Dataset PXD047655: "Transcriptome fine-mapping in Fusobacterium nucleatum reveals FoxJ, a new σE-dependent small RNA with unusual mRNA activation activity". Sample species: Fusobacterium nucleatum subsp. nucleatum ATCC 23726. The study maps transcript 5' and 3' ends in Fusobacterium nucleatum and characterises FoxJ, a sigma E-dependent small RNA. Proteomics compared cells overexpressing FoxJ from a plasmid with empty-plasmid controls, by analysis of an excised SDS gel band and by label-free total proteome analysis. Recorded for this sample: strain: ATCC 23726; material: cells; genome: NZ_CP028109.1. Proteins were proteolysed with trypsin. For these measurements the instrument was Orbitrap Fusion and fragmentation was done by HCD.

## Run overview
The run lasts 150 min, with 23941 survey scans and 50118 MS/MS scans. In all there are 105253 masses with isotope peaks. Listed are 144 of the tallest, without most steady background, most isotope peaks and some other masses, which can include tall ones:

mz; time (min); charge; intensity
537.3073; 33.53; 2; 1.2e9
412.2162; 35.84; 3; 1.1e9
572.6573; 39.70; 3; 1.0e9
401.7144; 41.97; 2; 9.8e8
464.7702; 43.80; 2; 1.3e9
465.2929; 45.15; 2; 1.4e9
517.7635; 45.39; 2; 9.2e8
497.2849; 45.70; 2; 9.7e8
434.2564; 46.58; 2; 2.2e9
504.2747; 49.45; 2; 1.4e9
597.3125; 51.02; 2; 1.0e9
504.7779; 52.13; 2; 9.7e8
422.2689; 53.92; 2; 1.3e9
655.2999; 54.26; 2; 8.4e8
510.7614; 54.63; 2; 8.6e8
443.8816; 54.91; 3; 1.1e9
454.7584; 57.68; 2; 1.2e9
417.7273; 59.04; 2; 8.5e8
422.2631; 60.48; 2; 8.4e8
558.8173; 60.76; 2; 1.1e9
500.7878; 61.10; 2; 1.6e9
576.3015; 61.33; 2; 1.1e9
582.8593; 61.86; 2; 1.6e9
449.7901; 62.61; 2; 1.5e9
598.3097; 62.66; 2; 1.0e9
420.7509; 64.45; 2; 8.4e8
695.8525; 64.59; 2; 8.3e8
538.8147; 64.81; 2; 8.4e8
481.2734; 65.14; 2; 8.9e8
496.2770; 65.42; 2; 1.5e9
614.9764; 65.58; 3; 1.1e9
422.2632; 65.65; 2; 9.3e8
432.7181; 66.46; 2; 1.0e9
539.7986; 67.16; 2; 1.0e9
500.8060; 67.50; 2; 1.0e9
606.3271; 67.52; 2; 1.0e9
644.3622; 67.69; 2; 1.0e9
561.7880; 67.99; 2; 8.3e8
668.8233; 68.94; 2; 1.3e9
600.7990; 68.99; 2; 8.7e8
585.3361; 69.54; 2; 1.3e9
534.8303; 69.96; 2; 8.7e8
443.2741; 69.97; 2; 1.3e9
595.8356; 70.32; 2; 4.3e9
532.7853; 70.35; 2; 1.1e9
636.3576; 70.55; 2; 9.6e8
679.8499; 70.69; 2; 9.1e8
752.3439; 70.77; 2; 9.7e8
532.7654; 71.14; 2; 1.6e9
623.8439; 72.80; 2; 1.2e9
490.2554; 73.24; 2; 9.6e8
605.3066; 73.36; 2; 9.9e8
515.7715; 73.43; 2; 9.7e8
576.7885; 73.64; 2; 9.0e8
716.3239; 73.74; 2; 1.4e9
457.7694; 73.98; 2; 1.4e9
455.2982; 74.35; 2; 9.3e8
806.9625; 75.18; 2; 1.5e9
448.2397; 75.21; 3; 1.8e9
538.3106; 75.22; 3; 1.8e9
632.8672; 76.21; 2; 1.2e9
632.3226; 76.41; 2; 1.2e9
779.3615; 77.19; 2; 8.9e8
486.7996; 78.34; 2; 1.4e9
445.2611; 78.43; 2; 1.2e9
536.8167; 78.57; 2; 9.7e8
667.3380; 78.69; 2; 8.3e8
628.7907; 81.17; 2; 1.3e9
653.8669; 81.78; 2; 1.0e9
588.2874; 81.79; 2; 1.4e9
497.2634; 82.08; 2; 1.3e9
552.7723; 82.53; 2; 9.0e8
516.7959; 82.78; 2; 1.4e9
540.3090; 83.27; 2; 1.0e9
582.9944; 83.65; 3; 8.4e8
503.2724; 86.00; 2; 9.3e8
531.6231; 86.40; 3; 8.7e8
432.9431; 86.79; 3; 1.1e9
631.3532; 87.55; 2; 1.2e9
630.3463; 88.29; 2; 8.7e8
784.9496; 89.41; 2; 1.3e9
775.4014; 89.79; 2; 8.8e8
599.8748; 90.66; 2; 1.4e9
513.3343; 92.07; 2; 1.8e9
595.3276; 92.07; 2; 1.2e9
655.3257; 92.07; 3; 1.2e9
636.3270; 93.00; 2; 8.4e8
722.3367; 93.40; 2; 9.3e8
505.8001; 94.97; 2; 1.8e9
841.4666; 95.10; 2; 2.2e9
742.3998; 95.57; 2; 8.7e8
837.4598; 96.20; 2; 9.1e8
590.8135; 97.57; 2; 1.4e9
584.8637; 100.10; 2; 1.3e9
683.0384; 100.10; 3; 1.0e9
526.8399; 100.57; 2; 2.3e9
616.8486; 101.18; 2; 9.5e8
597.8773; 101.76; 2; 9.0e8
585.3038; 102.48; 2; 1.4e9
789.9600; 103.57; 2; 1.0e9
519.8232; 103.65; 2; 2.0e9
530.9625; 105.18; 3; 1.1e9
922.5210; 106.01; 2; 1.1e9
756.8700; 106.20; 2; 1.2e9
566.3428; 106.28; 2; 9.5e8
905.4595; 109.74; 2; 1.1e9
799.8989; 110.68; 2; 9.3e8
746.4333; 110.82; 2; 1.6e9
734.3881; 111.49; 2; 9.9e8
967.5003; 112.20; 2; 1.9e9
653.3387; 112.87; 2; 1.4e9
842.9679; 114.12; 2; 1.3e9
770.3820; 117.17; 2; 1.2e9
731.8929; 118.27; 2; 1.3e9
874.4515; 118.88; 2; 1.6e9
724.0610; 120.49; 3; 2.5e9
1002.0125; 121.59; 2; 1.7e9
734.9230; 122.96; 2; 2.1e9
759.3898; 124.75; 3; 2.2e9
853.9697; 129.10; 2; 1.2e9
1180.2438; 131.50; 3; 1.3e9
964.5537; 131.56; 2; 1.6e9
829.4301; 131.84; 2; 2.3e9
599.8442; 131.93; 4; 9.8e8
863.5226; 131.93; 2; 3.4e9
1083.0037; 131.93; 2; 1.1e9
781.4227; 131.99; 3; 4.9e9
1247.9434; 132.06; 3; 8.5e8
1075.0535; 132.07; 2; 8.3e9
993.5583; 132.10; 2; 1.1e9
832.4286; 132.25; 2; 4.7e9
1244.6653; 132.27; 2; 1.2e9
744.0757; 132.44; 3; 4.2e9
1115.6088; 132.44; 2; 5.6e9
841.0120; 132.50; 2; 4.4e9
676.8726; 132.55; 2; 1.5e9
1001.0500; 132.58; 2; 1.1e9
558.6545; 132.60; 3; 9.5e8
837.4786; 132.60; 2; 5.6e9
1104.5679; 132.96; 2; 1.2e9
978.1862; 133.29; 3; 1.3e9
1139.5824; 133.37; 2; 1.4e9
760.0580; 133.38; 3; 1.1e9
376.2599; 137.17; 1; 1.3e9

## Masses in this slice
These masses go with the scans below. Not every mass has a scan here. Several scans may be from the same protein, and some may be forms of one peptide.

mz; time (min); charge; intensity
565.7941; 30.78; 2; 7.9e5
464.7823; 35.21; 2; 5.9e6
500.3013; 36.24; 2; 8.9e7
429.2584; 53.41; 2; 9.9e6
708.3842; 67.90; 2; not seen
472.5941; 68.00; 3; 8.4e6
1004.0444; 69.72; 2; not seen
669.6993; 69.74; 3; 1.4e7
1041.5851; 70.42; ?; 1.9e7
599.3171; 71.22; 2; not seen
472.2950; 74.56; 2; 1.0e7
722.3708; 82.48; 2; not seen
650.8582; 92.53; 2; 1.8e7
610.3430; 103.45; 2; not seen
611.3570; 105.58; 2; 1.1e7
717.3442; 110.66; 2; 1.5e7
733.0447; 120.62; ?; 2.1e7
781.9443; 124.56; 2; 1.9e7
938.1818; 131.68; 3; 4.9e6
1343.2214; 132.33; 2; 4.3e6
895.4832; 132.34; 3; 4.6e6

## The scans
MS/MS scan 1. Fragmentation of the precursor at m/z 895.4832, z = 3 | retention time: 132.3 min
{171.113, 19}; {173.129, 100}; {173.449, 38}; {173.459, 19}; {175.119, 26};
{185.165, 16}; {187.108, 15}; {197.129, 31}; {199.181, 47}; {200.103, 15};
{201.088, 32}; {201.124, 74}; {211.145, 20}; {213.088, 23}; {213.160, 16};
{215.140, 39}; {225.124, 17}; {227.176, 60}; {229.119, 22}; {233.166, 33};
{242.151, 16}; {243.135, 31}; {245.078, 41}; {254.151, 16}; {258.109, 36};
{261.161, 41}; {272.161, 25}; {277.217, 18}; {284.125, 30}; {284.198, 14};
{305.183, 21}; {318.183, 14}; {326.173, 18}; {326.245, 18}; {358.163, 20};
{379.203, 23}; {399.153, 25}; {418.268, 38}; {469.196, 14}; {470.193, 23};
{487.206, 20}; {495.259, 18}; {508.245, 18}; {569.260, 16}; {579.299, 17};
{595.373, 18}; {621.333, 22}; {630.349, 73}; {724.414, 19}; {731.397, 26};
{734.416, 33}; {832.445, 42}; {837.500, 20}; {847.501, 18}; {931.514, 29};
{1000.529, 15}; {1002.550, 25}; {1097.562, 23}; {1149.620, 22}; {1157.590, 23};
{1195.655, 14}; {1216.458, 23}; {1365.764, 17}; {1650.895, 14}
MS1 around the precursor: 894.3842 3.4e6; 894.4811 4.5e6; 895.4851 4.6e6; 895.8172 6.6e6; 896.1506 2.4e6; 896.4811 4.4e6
Best match: LLVLDEPTAVLTEDEAQILLETMK
Confidence in the match: 90%
Other contenders: -
Labelled peaks: 199.181 [a2], 227.176 [b2], 326.245 [b3], 379.203 [y3], 508.245 [y4], 621.333 [y5], 734.416 [y6], 847.501 [y7]
Another precursor seems to contribute: IFITNADVAETYVVFAVTTPDIGTK/3 at m/z 895.81, with 261.161 [b2], 305.183 [y3], 418.268 [y4], 630.349 [y6], 731.397 [y7], 832.445 [y8], 931.514 [y9], 1002.550 [y10], 1149.620 [y11]

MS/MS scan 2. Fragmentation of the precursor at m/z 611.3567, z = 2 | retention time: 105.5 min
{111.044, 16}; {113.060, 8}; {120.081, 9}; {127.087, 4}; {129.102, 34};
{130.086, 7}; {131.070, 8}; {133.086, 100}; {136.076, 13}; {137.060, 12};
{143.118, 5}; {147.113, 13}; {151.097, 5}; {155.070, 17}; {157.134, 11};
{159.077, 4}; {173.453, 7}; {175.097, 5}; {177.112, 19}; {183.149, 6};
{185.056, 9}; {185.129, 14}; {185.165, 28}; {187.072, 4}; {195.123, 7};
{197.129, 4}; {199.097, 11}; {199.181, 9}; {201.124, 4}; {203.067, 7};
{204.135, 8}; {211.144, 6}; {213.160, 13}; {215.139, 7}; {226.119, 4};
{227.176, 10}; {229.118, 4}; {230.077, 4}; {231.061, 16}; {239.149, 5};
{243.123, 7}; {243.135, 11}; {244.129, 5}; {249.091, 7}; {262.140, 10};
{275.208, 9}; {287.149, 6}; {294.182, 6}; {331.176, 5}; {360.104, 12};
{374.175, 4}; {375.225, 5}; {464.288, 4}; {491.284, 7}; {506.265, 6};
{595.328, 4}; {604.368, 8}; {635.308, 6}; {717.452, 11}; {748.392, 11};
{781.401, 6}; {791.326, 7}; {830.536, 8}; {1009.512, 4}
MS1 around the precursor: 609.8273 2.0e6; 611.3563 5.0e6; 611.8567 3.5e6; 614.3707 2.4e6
Best match: IAVANGVMGLFK at M+2
Confidence in the match: 70%
Other contenders: -
Labelled peaks: 120.081 [Imm-F], 129.102 [y1-H2O], 130.086 [y1-NH3], 147.113 [y1], 157.134 [a2], 185.129 [b2], 294.182 [y2], 464.288 [y4], 595.328 [y5]

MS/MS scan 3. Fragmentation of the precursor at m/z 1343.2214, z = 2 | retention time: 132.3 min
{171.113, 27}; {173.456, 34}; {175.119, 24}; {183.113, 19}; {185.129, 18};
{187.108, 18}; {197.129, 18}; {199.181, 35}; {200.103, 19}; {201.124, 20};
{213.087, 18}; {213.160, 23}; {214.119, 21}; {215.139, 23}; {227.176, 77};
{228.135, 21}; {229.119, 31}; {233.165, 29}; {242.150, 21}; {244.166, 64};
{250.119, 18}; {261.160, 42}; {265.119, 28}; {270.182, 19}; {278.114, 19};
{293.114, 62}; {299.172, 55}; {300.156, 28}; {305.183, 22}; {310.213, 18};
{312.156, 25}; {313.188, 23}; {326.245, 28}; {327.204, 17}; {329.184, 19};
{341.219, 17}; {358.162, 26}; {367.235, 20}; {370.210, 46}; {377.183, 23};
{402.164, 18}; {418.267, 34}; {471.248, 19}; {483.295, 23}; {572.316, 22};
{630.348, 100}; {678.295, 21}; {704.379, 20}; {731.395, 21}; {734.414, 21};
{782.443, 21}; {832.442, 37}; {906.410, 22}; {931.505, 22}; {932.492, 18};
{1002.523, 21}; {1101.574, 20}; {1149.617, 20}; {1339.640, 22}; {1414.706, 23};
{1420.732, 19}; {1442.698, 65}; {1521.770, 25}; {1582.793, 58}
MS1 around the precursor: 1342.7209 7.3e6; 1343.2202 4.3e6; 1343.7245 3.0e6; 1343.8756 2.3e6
Best match: unidentified

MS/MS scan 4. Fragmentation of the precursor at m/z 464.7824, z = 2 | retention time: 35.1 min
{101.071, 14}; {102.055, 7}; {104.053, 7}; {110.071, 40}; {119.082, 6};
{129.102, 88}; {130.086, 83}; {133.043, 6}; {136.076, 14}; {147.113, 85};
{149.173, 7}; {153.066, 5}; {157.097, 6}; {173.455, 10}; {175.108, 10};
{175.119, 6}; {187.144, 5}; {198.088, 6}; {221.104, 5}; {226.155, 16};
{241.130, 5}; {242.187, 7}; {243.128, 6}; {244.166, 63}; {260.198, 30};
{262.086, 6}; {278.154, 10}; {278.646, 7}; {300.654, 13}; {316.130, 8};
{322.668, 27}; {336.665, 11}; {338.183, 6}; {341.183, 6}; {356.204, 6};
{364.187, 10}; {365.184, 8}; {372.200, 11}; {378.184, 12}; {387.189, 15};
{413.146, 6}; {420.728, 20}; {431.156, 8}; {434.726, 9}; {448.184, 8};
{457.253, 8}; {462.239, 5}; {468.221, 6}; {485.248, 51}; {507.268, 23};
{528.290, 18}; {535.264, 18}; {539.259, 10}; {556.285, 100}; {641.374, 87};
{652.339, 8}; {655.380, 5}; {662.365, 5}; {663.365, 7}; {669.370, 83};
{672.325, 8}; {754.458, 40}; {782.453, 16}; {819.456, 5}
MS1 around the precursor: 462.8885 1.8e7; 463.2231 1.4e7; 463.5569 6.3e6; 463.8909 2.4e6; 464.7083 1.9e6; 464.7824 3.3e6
Best match: RAQEAILK
Confidence in the match: 95%
Other contenders: -
Labelled peaks: 101.071 [Imm-Q], 102.055 [Imm-E], 129.102 [y1-H2O], 130.086 [y1-NH3], 147.113 [y1], 242.187 [y2-H2O], 243.128 [b4++], 260.198 [y2], 278.646 [b5++], 356.204 [b3], 457.253 [a4], 468.221 [b4-NH3], 485.248 [b4], 528.290 [a5], 539.259 [b5-NH3], 556.285 [b5], 641.374 [a6], 652.339 [b6-NH3], 669.370 [b6], 754.458 [a7], 782.453 [b7]

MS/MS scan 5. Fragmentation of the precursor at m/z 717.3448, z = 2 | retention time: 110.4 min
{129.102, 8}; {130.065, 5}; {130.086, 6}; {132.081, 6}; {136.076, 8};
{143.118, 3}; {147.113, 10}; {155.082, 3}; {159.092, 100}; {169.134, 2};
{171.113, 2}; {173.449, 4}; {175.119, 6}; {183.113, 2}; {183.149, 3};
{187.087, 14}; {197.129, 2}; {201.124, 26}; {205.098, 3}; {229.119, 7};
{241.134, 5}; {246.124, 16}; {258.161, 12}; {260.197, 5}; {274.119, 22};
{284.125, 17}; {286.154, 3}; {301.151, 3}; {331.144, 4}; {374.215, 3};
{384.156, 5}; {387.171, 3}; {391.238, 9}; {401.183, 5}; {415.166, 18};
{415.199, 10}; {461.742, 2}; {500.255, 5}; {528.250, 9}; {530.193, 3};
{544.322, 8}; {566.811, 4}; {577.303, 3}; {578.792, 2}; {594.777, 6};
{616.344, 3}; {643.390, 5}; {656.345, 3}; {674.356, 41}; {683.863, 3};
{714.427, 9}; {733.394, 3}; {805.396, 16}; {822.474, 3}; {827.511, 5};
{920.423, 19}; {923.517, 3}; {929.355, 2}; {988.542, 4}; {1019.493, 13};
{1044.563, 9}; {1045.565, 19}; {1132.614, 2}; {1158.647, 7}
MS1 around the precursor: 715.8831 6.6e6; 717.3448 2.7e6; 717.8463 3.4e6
Best match: DLWVDMPGEMLK
Confidence in the match: 99%
Other contenders: -
Labelled peaks: 129.102 [y1-H2O], 130.086 [y1-NH3], 147.113 [y1], 155.082 [int(PG)], 159.092 [Imm-W], 201.124 [a2], 229.119 [b2], 258.161 [int(WV-CO)], 260.197 [y2], 284.125 [int(PGE)], 286.154 [int(WV)], 374.215 [y3-NH3], 391.238 [y3], 401.183 [int(WVD)], 415.166 [int(MPGE)], 415.199 [b3], 528.250 [int(PGEML)], 577.303 [y5], 594.777 [y10-NH3++], 656.345 [y6-H2O], 674.356 [y6], 805.396 [y7], 920.423 [y8], 1019.493 [y9]

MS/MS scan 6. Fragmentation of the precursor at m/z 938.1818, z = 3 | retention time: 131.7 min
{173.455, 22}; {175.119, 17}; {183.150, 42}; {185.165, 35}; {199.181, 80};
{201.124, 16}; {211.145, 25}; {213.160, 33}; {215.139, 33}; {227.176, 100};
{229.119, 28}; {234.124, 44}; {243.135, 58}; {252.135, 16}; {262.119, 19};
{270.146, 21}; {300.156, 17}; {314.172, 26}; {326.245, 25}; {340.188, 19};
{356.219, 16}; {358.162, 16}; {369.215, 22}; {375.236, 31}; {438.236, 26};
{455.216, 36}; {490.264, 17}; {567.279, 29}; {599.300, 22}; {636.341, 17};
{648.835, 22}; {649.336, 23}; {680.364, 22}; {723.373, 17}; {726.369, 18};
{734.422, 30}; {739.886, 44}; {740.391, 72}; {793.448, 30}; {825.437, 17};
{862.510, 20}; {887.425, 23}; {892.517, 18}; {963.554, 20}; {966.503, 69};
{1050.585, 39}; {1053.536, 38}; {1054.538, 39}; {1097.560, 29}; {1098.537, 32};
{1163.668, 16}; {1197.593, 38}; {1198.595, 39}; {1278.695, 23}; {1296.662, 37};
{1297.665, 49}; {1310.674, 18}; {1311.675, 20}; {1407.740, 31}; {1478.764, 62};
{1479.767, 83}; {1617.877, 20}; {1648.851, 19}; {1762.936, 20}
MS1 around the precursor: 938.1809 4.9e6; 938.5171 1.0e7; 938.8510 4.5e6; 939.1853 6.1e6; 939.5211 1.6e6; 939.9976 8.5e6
Against scan 1, the neutral mass is about 128.10 Da heavier. Recurring here: that scan's b2 and b3. Moved by the same mass: scan 1's y4 to 636.341 (y5 here), y6 to 862.510 (y7 here).
Best match: LLVLDEPTAVLTEDEAQILLETMKK
Confidence in the match: 90%
Other contenders: -
Labelled peaks: 199.181 [a2], 227.176 [b2], 326.245 [b3], 636.341 [y5], 862.510 [y7], 1648.851 [y14]

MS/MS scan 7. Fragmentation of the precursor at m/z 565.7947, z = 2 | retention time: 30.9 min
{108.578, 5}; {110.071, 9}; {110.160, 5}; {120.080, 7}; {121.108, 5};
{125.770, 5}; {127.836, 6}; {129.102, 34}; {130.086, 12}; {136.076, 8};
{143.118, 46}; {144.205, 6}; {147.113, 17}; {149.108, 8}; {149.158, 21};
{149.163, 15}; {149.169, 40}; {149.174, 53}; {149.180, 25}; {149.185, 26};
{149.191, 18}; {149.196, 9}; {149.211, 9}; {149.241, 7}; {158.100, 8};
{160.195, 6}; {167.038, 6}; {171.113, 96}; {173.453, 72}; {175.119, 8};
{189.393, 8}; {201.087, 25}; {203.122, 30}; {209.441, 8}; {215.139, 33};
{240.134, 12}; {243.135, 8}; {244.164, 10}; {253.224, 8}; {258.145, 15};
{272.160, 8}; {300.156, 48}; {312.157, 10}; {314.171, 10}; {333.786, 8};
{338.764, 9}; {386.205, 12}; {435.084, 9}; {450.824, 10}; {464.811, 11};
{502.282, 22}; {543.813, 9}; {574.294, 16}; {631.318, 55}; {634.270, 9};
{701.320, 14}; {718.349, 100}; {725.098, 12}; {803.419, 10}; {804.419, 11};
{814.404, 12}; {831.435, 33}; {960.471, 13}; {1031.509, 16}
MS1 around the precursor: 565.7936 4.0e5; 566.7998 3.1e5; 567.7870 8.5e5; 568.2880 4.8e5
Best match: VAELSGGNQQK
Confidence in the match: 99%
Other contenders: -
Labelled peaks: 129.102 [y1-H2O], 130.086 [y1-NH3], 143.118 [a2], 147.113 [y1], 171.113 [b2], 201.087 [int(AE)], 215.139 [int(EL-CO)], 243.135 [int(EL)], 258.145 [y2-NH3], 272.160 [a3], 300.156 [b3], 314.171 [int(AEL)], 386.205 [y3-NH3], 574.294 [y5], 631.318 [y6], 701.320 [y7-NH3], 718.349 [y7], 814.404 [y8-NH3], 831.435 [y8], 960.471 [y9], 1031.509 [y10]

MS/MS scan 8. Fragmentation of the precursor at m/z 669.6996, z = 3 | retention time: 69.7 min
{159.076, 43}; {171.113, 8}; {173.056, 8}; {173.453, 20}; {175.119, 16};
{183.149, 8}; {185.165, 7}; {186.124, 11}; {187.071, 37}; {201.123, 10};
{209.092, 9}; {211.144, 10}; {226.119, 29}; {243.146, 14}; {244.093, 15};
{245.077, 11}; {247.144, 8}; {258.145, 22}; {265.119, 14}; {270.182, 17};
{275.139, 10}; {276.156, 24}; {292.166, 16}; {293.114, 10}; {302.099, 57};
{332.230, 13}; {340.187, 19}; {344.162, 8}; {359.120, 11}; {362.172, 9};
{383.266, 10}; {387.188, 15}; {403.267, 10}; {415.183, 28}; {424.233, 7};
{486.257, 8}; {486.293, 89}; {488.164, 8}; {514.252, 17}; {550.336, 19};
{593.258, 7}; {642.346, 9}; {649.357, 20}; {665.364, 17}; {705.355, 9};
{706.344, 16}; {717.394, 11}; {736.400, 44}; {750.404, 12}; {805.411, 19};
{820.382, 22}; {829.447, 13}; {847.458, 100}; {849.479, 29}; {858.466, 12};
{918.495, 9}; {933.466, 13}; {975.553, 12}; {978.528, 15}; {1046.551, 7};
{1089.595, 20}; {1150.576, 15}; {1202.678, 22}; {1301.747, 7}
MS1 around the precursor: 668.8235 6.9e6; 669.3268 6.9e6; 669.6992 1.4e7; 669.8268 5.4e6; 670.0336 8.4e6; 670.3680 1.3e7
Best match: YKGEDLVLNKPTYPLEK
Confidence in the match: 99%
Other contenders: -
Labelled peaks: 258.145 [y2-H2O], 275.139 [b2-NH3], 276.156 [y2], 292.166 [b2], 302.099 [int(GED)], 340.187 [int(PLE)], 344.162 [int(PTY-H2O)], 362.172 [int(PTY)], 415.183 [int(GEDL)], 424.233 [y7++], 486.293 [y4], 593.258 [b5], 649.357 [y5], 706.344 [b6], 750.404 [y6], 805.411 [b7], 829.447 [y7-H2O], 847.458 [y7], 858.466 [y15++], 918.495 [b8], 975.553 [y8], 1089.595 [y9], 1202.678 [y10], 1301.747 [y11]
Another precursor seems to contribute: DAGDELADFAGKK/2 at m/z 668.82, with 187.071 [b2], 244.093 [b3], 332.230 [y3], 359.120 [b4], 403.267 [y4], 488.164 [b5], 550.336 [y5], 665.364 [y6], 736.400 [y7], 849.479 [y8], 978.528 [y9], 1150.576 [y11]

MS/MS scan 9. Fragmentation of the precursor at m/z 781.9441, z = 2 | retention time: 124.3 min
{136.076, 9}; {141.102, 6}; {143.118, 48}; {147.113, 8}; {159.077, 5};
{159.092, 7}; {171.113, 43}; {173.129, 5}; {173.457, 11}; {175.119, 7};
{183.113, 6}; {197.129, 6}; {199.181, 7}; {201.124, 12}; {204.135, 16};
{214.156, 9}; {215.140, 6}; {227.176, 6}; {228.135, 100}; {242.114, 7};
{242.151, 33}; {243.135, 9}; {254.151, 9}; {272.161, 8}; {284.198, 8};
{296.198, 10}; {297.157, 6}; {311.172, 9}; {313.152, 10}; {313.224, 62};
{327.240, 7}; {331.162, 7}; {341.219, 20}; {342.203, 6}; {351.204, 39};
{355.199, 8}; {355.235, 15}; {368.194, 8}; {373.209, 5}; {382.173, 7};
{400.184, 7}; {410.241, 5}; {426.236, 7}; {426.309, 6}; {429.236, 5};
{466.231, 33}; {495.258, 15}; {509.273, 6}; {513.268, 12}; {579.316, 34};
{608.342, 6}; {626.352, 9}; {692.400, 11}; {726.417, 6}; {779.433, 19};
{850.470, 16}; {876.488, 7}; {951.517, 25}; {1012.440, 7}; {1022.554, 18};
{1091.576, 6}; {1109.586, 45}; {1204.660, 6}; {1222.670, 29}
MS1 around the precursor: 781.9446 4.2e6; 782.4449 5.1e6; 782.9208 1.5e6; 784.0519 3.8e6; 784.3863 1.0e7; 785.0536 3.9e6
Best match: VAGILSATASILDFGK
Confidence in the match: 99%
Other contenders: -
Labelled peaks: 143.118 [a2], 147.113 [y1], 159.077 [int(SA)], 171.113 [b2], 173.129 [int(LS-CO)], 183.113 [int(LS-H2O)], 199.181 [int(IL-CO)], 201.124 [int(LS)], 204.135 [y2], 227.176 [int(IL)], 228.135 [b3], 242.151 [int(AGI)], 254.151 [int(LSA-H2O)], 272.161 [int(LSA)], 284.198 [int(GIL)], 313.224 [a4], 331.162 [int(SATA)], 341.219 [b4], 342.203 [int(ILD)], 351.204 [y3], 355.235 [int(AGIL)], 373.209 [int(LSAT)], 429.236 [int(SILD)], 466.231 [y4], 579.316 [y5], 692.400 [y6], 779.433 [y7], 850.470 [y8], 951.517 [y9], 1022.554 [y10], 1091.576 [y11-H2O], 1109.586 [y11], 1204.660 [y12-H2O], 1222.670 [y12]

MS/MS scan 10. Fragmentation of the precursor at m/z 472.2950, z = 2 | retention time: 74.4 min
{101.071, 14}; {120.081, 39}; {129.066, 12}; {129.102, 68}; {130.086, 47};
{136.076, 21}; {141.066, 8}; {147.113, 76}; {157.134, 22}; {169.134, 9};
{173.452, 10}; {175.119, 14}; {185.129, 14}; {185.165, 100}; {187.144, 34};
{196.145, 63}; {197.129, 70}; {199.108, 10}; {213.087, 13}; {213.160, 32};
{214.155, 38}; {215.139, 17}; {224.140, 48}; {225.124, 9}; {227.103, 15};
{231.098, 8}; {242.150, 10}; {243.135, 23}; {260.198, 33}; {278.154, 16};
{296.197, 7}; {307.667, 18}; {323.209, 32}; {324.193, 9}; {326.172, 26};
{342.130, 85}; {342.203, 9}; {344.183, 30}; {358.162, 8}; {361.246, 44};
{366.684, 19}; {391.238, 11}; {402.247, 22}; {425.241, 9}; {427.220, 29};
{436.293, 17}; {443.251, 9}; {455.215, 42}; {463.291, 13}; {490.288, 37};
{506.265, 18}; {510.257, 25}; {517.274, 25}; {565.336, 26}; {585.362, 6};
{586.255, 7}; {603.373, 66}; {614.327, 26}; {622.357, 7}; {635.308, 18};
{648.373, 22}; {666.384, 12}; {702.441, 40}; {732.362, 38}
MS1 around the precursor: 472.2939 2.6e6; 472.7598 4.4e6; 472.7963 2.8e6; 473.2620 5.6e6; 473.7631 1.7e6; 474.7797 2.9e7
Best match: QLVLETLK
Confidence in the match: 99%
Other contenders: -
Labelled peaks: 101.071 [a1], 129.102 [y1-H2O], 130.086 [y1-NH3], 147.113 [y1], 214.155 [a2], 224.140 [b2-H2O], 225.124 [b2-NH3], 242.150 [b2], 260.198 [y2], 323.209 [b3-H2O], 324.193 [b3-NH3], 326.172 [int(LET-H2O)], 342.203 [int(VLE)], 344.183 [int(LET)], 361.246 [y3], 436.293 [b4-H2O], 443.251 [int(VLET)], 463.291 [p-H2O++], 490.288 [y4], 565.336 [b5-H2O], 585.362 [y5-H2O], 603.373 [y5], 666.384 [b6-H2O], 702.441 [y6]

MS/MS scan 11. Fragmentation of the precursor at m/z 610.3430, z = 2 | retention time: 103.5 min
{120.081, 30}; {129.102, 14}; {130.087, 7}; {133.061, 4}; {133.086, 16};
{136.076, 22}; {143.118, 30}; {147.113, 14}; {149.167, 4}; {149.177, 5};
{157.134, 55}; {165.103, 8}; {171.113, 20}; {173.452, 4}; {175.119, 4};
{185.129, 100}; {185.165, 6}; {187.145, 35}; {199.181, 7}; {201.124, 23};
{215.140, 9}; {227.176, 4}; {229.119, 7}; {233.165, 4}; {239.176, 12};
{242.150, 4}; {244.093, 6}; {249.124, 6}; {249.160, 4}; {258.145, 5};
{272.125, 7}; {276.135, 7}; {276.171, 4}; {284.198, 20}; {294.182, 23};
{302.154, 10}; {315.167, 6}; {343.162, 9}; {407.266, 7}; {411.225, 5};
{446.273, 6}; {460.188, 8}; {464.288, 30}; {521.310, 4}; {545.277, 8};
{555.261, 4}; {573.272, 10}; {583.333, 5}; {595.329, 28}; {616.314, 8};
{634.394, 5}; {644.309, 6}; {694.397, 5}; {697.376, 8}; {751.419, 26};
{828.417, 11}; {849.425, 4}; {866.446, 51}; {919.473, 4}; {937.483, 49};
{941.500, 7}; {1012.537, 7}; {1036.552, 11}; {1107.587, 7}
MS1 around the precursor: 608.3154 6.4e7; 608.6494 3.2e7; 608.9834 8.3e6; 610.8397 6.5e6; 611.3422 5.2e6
Best match: IAVANGVMGLFK
Confidence in the match: 90%
Other contenders: -
Labelled peaks: 120.081 [Imm-F], 129.102 [y1-H2O], 130.087 [y1-NH3], 147.113 [y1], 157.134 [a2], 185.129 [b2], 242.150 [int(AVA)], 276.171 [y2-H2O], 284.198 [b3], 294.182 [y2], 302.154 [int(MGL)], 407.266 [y3], 464.288 [y4], 595.329 [y5], 694.397 [y6], 751.419 [y7], 919.473 [y9-NH3]

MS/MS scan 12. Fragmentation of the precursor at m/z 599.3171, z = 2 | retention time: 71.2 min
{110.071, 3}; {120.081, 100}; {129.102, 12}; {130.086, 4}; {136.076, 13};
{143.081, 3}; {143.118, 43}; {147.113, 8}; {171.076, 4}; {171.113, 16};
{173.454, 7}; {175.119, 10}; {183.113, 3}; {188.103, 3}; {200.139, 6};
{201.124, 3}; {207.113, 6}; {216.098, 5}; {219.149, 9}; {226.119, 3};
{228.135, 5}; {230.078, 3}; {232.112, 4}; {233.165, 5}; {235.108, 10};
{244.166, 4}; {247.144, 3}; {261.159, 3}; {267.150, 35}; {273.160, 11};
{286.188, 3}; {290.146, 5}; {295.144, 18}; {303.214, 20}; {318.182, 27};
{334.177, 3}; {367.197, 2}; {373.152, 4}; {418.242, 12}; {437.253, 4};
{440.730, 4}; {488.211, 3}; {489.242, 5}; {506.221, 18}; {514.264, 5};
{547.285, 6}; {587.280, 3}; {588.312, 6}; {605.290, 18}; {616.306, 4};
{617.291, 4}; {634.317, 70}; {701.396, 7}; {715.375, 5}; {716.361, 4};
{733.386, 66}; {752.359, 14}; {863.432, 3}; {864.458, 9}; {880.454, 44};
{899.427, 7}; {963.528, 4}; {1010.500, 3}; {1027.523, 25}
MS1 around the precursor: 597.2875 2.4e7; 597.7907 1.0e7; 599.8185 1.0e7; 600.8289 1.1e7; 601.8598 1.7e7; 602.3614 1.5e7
Best match: GIFFVSEDRK
Confidence in the match: 99%
Other contenders: -
Labelled peaks: 120.081 [Imm-F], 129.102 [y1-H2O], 130.086 [y1-NH3], 143.118 [a2], 147.113 [y1], 171.113 [b2], 219.149 [int(FV-CO)], 233.165 [int(IF-CO)], 247.144 [int(FV)], 261.159 [int(IF)], 267.150 [int(FF-CO)], 286.188 [y2-NH3], 295.144 [int(FF)], 303.214 [y2], 318.182 [b3], 334.177 [int(FVS)], 367.197 [y6++], 418.242 [y3], 440.730 [y7++], 488.211 [int(SEDR)], 514.264 [y8++], 547.285 [y4], 616.306 [y5-H2O], 617.291 [y5-NH3], 634.317 [y5], 715.375 [y6-H2O], 716.361 [y6-NH3], 733.386 [y6], 863.432 [y7-NH3], 880.454 [y7], 1010.500 [y8-NH3], 1027.523 [y8]

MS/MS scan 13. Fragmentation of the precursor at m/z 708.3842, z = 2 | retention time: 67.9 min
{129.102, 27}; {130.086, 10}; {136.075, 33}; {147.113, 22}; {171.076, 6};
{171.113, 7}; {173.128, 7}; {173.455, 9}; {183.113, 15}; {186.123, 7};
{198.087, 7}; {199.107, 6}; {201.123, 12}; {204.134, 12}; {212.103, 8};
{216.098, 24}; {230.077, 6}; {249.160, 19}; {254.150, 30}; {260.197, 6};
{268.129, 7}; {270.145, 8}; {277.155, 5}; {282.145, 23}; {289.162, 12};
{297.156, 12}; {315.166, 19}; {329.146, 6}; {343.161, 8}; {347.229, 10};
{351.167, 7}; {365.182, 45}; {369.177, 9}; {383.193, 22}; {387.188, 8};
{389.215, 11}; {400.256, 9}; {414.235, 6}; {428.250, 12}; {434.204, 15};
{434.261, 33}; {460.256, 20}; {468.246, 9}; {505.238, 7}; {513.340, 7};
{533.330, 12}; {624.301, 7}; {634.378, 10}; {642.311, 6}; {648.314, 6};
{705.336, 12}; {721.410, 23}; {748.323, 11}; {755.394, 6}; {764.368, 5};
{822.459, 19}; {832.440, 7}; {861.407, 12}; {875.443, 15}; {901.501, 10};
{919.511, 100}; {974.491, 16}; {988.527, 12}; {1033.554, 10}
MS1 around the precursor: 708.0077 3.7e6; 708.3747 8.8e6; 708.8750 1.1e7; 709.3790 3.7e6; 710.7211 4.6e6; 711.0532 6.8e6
Best match: KGEILGLGGMAGQGK
Confidence in the match: 90%
Other contenders: -
Labelled peaks: 129.102 [y1-H2O], 130.086 [y1-NH3], 147.113 [y1], 186.123 [b2], 204.134 [y2], 297.156 [b3-H2O], 315.166 [b3], 389.215 [y4], 400.256 [a4], 428.250 [b4], 460.256 [y5], 648.314 [y7], 705.336 [y8], 875.443 [y10], 988.527 [y11]
Another precursor seems to contribute: VDGGILIQDTDNR/2 at m/z 708.37, with 289.162 [y2], 329.146 [b4], 505.238 [y4], 748.323 [y6], 861.407 [y7], 974.491 [y8]

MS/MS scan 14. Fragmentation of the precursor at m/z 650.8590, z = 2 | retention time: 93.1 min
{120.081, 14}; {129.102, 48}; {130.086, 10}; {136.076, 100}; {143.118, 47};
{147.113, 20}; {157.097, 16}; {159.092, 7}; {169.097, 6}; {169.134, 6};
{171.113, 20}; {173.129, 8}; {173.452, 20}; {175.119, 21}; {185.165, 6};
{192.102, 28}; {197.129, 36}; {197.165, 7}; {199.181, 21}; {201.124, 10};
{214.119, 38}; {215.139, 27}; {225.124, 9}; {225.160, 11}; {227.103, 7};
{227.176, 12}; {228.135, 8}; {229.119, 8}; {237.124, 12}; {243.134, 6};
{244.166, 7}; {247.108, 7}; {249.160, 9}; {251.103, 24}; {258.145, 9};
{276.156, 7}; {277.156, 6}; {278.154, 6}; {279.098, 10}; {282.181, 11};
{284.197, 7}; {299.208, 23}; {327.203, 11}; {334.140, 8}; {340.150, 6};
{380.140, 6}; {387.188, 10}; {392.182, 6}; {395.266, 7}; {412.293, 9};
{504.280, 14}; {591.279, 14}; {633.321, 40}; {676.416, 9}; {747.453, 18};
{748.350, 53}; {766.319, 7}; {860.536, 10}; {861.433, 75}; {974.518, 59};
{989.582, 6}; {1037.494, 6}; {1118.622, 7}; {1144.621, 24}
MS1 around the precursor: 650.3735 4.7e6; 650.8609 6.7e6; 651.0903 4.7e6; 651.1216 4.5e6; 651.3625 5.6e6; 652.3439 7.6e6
Best match: GVGLLLDESIER
Confidence in the match: 99%
Other contenders: -
Labelled peaks: 129.102 [a2], 157.097 [b2], 175.119 [y1], 214.119 [b3], 284.197 [int(GLL)], 299.208 [a4], 327.203 [b4], 504.280 [y4], 633.321 [y5], 748.350 [y6], 861.433 [y7], 974.518 [y8], 1144.621 [y10]

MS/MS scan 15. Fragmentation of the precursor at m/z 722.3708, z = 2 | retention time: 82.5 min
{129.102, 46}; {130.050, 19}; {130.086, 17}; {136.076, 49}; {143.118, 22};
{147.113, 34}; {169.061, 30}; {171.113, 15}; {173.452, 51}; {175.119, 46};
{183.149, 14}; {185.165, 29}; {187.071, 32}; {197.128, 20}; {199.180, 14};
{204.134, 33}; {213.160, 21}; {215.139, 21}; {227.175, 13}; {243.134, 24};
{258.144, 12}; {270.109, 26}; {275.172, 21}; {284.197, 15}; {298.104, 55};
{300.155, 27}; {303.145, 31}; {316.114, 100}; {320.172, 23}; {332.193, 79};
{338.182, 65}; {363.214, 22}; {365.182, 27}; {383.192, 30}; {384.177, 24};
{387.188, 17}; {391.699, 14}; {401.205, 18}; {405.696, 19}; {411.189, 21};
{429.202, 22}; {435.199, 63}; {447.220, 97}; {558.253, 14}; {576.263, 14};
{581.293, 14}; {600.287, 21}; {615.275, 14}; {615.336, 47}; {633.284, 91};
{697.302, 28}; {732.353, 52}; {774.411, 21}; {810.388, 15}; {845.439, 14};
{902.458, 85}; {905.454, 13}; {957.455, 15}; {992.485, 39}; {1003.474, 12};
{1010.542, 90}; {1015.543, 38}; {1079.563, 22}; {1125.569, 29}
Best match: EGEILGLVGEN[+0.9840]GAGK
Confidence in the match: 99%
Other contenders: -
Labelled peaks: 129.102 [y1-H2O], 130.086 [y1-NH3], 143.118 [int(LG-CO)], 147.113 [y1], 169.061 [b2-H2O], 171.113 [int(LG)], 185.165 [int(LV-CO)], 187.071 [b2], 199.180 [int(IL-CO)], 204.134 [y2], 213.160 [int(LV)], 215.139 [int(EI-CO)], 227.175 [int(IL)], 243.134 [int(EI)], 258.144 [y3-NH3], 275.172 [y3], 284.197 [int(ILG)], 298.104 [b3-H2O], 300.155 [int(GEI)], 316.114 [b3], 332.193 [y4], 401.205 [a4], 411.189 [b4-H2O], 429.202 [b4], 447.220 [y5], 558.253 [y6-H2O], 576.263 [y6], 581.293 [b6-H2O], 615.275 [y7-H2O], 633.284 [y7], 732.353 [y8], 845.439 [y9], 902.458 [y10], 1015.543 [y11]

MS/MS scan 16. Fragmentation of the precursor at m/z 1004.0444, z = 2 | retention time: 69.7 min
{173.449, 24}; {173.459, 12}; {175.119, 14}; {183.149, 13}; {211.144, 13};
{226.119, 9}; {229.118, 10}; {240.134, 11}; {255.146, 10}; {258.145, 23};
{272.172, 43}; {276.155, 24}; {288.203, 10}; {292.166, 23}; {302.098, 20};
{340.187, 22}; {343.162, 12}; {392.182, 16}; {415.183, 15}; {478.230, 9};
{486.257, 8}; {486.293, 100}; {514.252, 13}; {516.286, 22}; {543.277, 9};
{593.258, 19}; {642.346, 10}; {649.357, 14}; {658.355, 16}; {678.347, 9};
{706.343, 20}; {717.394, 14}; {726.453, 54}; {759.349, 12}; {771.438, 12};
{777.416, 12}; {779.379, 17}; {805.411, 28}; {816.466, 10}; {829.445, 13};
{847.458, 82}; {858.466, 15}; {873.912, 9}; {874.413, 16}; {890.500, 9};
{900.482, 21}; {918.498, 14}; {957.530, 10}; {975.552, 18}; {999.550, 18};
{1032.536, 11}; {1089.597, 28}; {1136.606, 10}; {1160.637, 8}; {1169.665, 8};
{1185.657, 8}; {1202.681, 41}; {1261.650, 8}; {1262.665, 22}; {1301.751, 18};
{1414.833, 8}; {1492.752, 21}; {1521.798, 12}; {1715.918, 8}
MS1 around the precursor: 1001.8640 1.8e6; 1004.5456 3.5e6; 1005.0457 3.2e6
Same neutral mass as scan 8, in a different charge state and at about the same time. Shared peaks include that scan's y4, y5, y7, y8, y9, y10, y11 and y15++.
Best match: YKGEDLVLNKPTYPLEK
Confidence in the match: 99%
Other contenders: -
Labelled peaks: 183.149 [int(PL-CO)], 211.144 [int(PL)], 229.118 [int(DL)], 258.145 [y2-H2O], 276.155 [y2], 292.166 [b2], 302.098 [int(GED)], 340.187 [int(PLE)], 415.183 [int(GEDL)], 478.230 [b4], 486.293 [y4], 593.258 [b5], 649.357 [y5], 678.347 [a6], 706.343 [b6], 777.416 [a7], 805.411 [b7], 829.445 [y7-H2O], 847.458 [y7], 858.466 [y15++], 890.500 [a8], 900.482 [b8-H2O], 918.498 [b8], 975.552 [y8], 1032.536 [b9], 1089.597 [y9], 1160.637 [b10], 1185.657 [y10-NH3], 1202.681 [y10], 1301.751 [y11], 1414.833 [y12], 1521.798 [b13], 1715.918 [y15]

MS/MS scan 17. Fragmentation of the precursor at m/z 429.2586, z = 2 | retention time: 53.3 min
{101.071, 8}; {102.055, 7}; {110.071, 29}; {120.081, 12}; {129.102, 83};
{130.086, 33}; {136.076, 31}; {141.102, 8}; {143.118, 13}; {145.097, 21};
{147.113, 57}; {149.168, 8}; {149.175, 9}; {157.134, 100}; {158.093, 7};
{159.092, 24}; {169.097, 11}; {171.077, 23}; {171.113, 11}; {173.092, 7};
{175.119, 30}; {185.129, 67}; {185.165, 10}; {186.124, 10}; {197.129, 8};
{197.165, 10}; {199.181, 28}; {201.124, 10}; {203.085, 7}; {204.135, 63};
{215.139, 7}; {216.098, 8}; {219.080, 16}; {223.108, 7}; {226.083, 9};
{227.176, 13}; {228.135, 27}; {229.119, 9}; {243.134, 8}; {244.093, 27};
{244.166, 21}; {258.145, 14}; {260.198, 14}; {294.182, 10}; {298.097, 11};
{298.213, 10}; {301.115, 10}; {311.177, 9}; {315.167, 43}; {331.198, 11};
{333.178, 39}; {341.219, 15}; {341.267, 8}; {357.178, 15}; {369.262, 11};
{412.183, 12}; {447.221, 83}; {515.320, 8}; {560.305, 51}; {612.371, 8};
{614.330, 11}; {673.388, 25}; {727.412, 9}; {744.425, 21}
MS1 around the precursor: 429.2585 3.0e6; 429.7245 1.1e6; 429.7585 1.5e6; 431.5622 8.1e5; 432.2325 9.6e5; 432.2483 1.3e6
Best match: IAIINEGK
Confidence in the match: 99%
Other contenders: -
Labelled peaks: 102.055 [Imm-E], 129.102 [y1-H2O], 130.086 [y1-NH3], 147.113 [y1], 157.134 [a2], 185.129 [b2], 186.124 [y2-H2O], 199.181 [int(II-CO)], 204.135 [y2], 216.098 [int(NE-CO)], 226.083 [int(NE-H2O)], 227.176 [int(II)], 228.135 [int(IN)], 244.093 [int(NE)], 298.213 [b3], 301.115 [int(NEG)], 315.167 [y3-H2O], 333.178 [y3], 341.219 [int(IIN)], 357.178 [int(INE)], 447.221 [y4], 560.305 [y5], 673.388 [y6], 744.425 [y7]

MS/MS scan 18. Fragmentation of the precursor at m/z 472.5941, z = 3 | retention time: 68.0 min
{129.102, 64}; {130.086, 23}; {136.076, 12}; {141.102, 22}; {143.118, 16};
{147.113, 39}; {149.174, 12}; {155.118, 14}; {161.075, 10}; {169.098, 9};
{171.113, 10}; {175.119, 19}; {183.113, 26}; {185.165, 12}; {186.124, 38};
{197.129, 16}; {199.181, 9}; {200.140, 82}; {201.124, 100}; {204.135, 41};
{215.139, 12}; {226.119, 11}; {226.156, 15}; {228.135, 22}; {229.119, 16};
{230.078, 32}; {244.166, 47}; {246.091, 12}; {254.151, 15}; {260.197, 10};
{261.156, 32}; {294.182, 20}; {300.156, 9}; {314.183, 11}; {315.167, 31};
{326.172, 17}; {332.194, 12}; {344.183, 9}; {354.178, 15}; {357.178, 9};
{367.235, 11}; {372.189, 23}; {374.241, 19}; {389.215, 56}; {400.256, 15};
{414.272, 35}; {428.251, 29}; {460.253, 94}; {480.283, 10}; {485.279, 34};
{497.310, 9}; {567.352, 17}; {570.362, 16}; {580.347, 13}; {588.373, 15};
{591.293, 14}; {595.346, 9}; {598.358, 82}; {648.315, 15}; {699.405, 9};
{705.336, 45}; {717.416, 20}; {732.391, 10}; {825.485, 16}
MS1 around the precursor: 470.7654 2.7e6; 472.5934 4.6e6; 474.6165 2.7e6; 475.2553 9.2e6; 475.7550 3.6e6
Same neutral mass as scan 13, at another charge and at about the same time. Recurring here: that scan's b3, b4, y1, y2, y4, y5, y7 and y8.
Best match: KGEILGLGGMAGQGK
Confidence in the match: 99%
Other contenders: -
Labelled peaks: 129.102 [y1-H2O], 130.086 [y1-NH3], 147.113 [y1], 169.098 [b2-NH3], 186.124 [b2], 204.135 [y2], 228.135 [int(GLG)], 246.091 [int(GGM)], 300.156 [int(GEI)], 314.183 [y3-H2O], 315.167 [b3], 332.194 [y3], 372.189 [y4-NH3], 389.215 [y4], 400.256 [a4], 428.251 [b4], 460.253 [y5], 570.362 [a6], 580.347 [b6-H2O], 591.293 [y6], 598.358 [b6], 648.315 [y7], 705.336 [y8], 825.485 [b9]

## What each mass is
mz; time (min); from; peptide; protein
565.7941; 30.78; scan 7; VAELSGGNQQK; rbsA
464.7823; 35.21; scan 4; RAQEAILK; rbsA
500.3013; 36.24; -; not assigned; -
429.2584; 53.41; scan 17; IAIINEGK; rbsA
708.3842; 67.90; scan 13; KGEILGLGGMAGQGK; rbsA
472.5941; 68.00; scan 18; KGEILGLGGMAGQGK; rbsA
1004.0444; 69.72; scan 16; YKGEDLVLNKPTYPLEK; rbsA
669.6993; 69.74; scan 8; YKGEDLVLNKPTYPLEK; rbsA
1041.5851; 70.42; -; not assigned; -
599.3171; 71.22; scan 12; GIFFVSEDRK; rbsA
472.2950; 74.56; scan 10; QLVLETLK; rbsA
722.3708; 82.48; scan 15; EGEILGLVGEN[+0.9840]GAGK; rbsA
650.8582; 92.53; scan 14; GVGLLLDESIER; rbsA
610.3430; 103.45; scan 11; IAVANGVMGLFK; rbsA
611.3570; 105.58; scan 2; IAVANGVMGLFK at M+2 (uncertain); rbsA, if the peptide is right
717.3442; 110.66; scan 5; DLWVDMPGEMLK; rbsA
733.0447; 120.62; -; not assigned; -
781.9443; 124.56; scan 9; VAGILSATASILDFGK; rbsA
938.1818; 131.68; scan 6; LLVLDEPTAVLTEDEAQILLETMKK; rbsA
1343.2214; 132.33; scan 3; not assigned; -
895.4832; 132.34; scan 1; LLVLDEPTAVLTEDEAQILLETMK; rbsA

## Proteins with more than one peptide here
- Scans 1, 4, 5, 6, 7, 8, 9, 10, 11, 12, 13, 14, 15, 16, 17 and 18: 14 peptides of ABC transporter, ATP-binding protein (rbsA, D5RDK3). These scans cover residues 30-44, 137-144, 179-203, 281-292, 300-326, 333-371, 422-432, 461-468 and 495-518 of its 527 residues. Scan 2 may belong here too.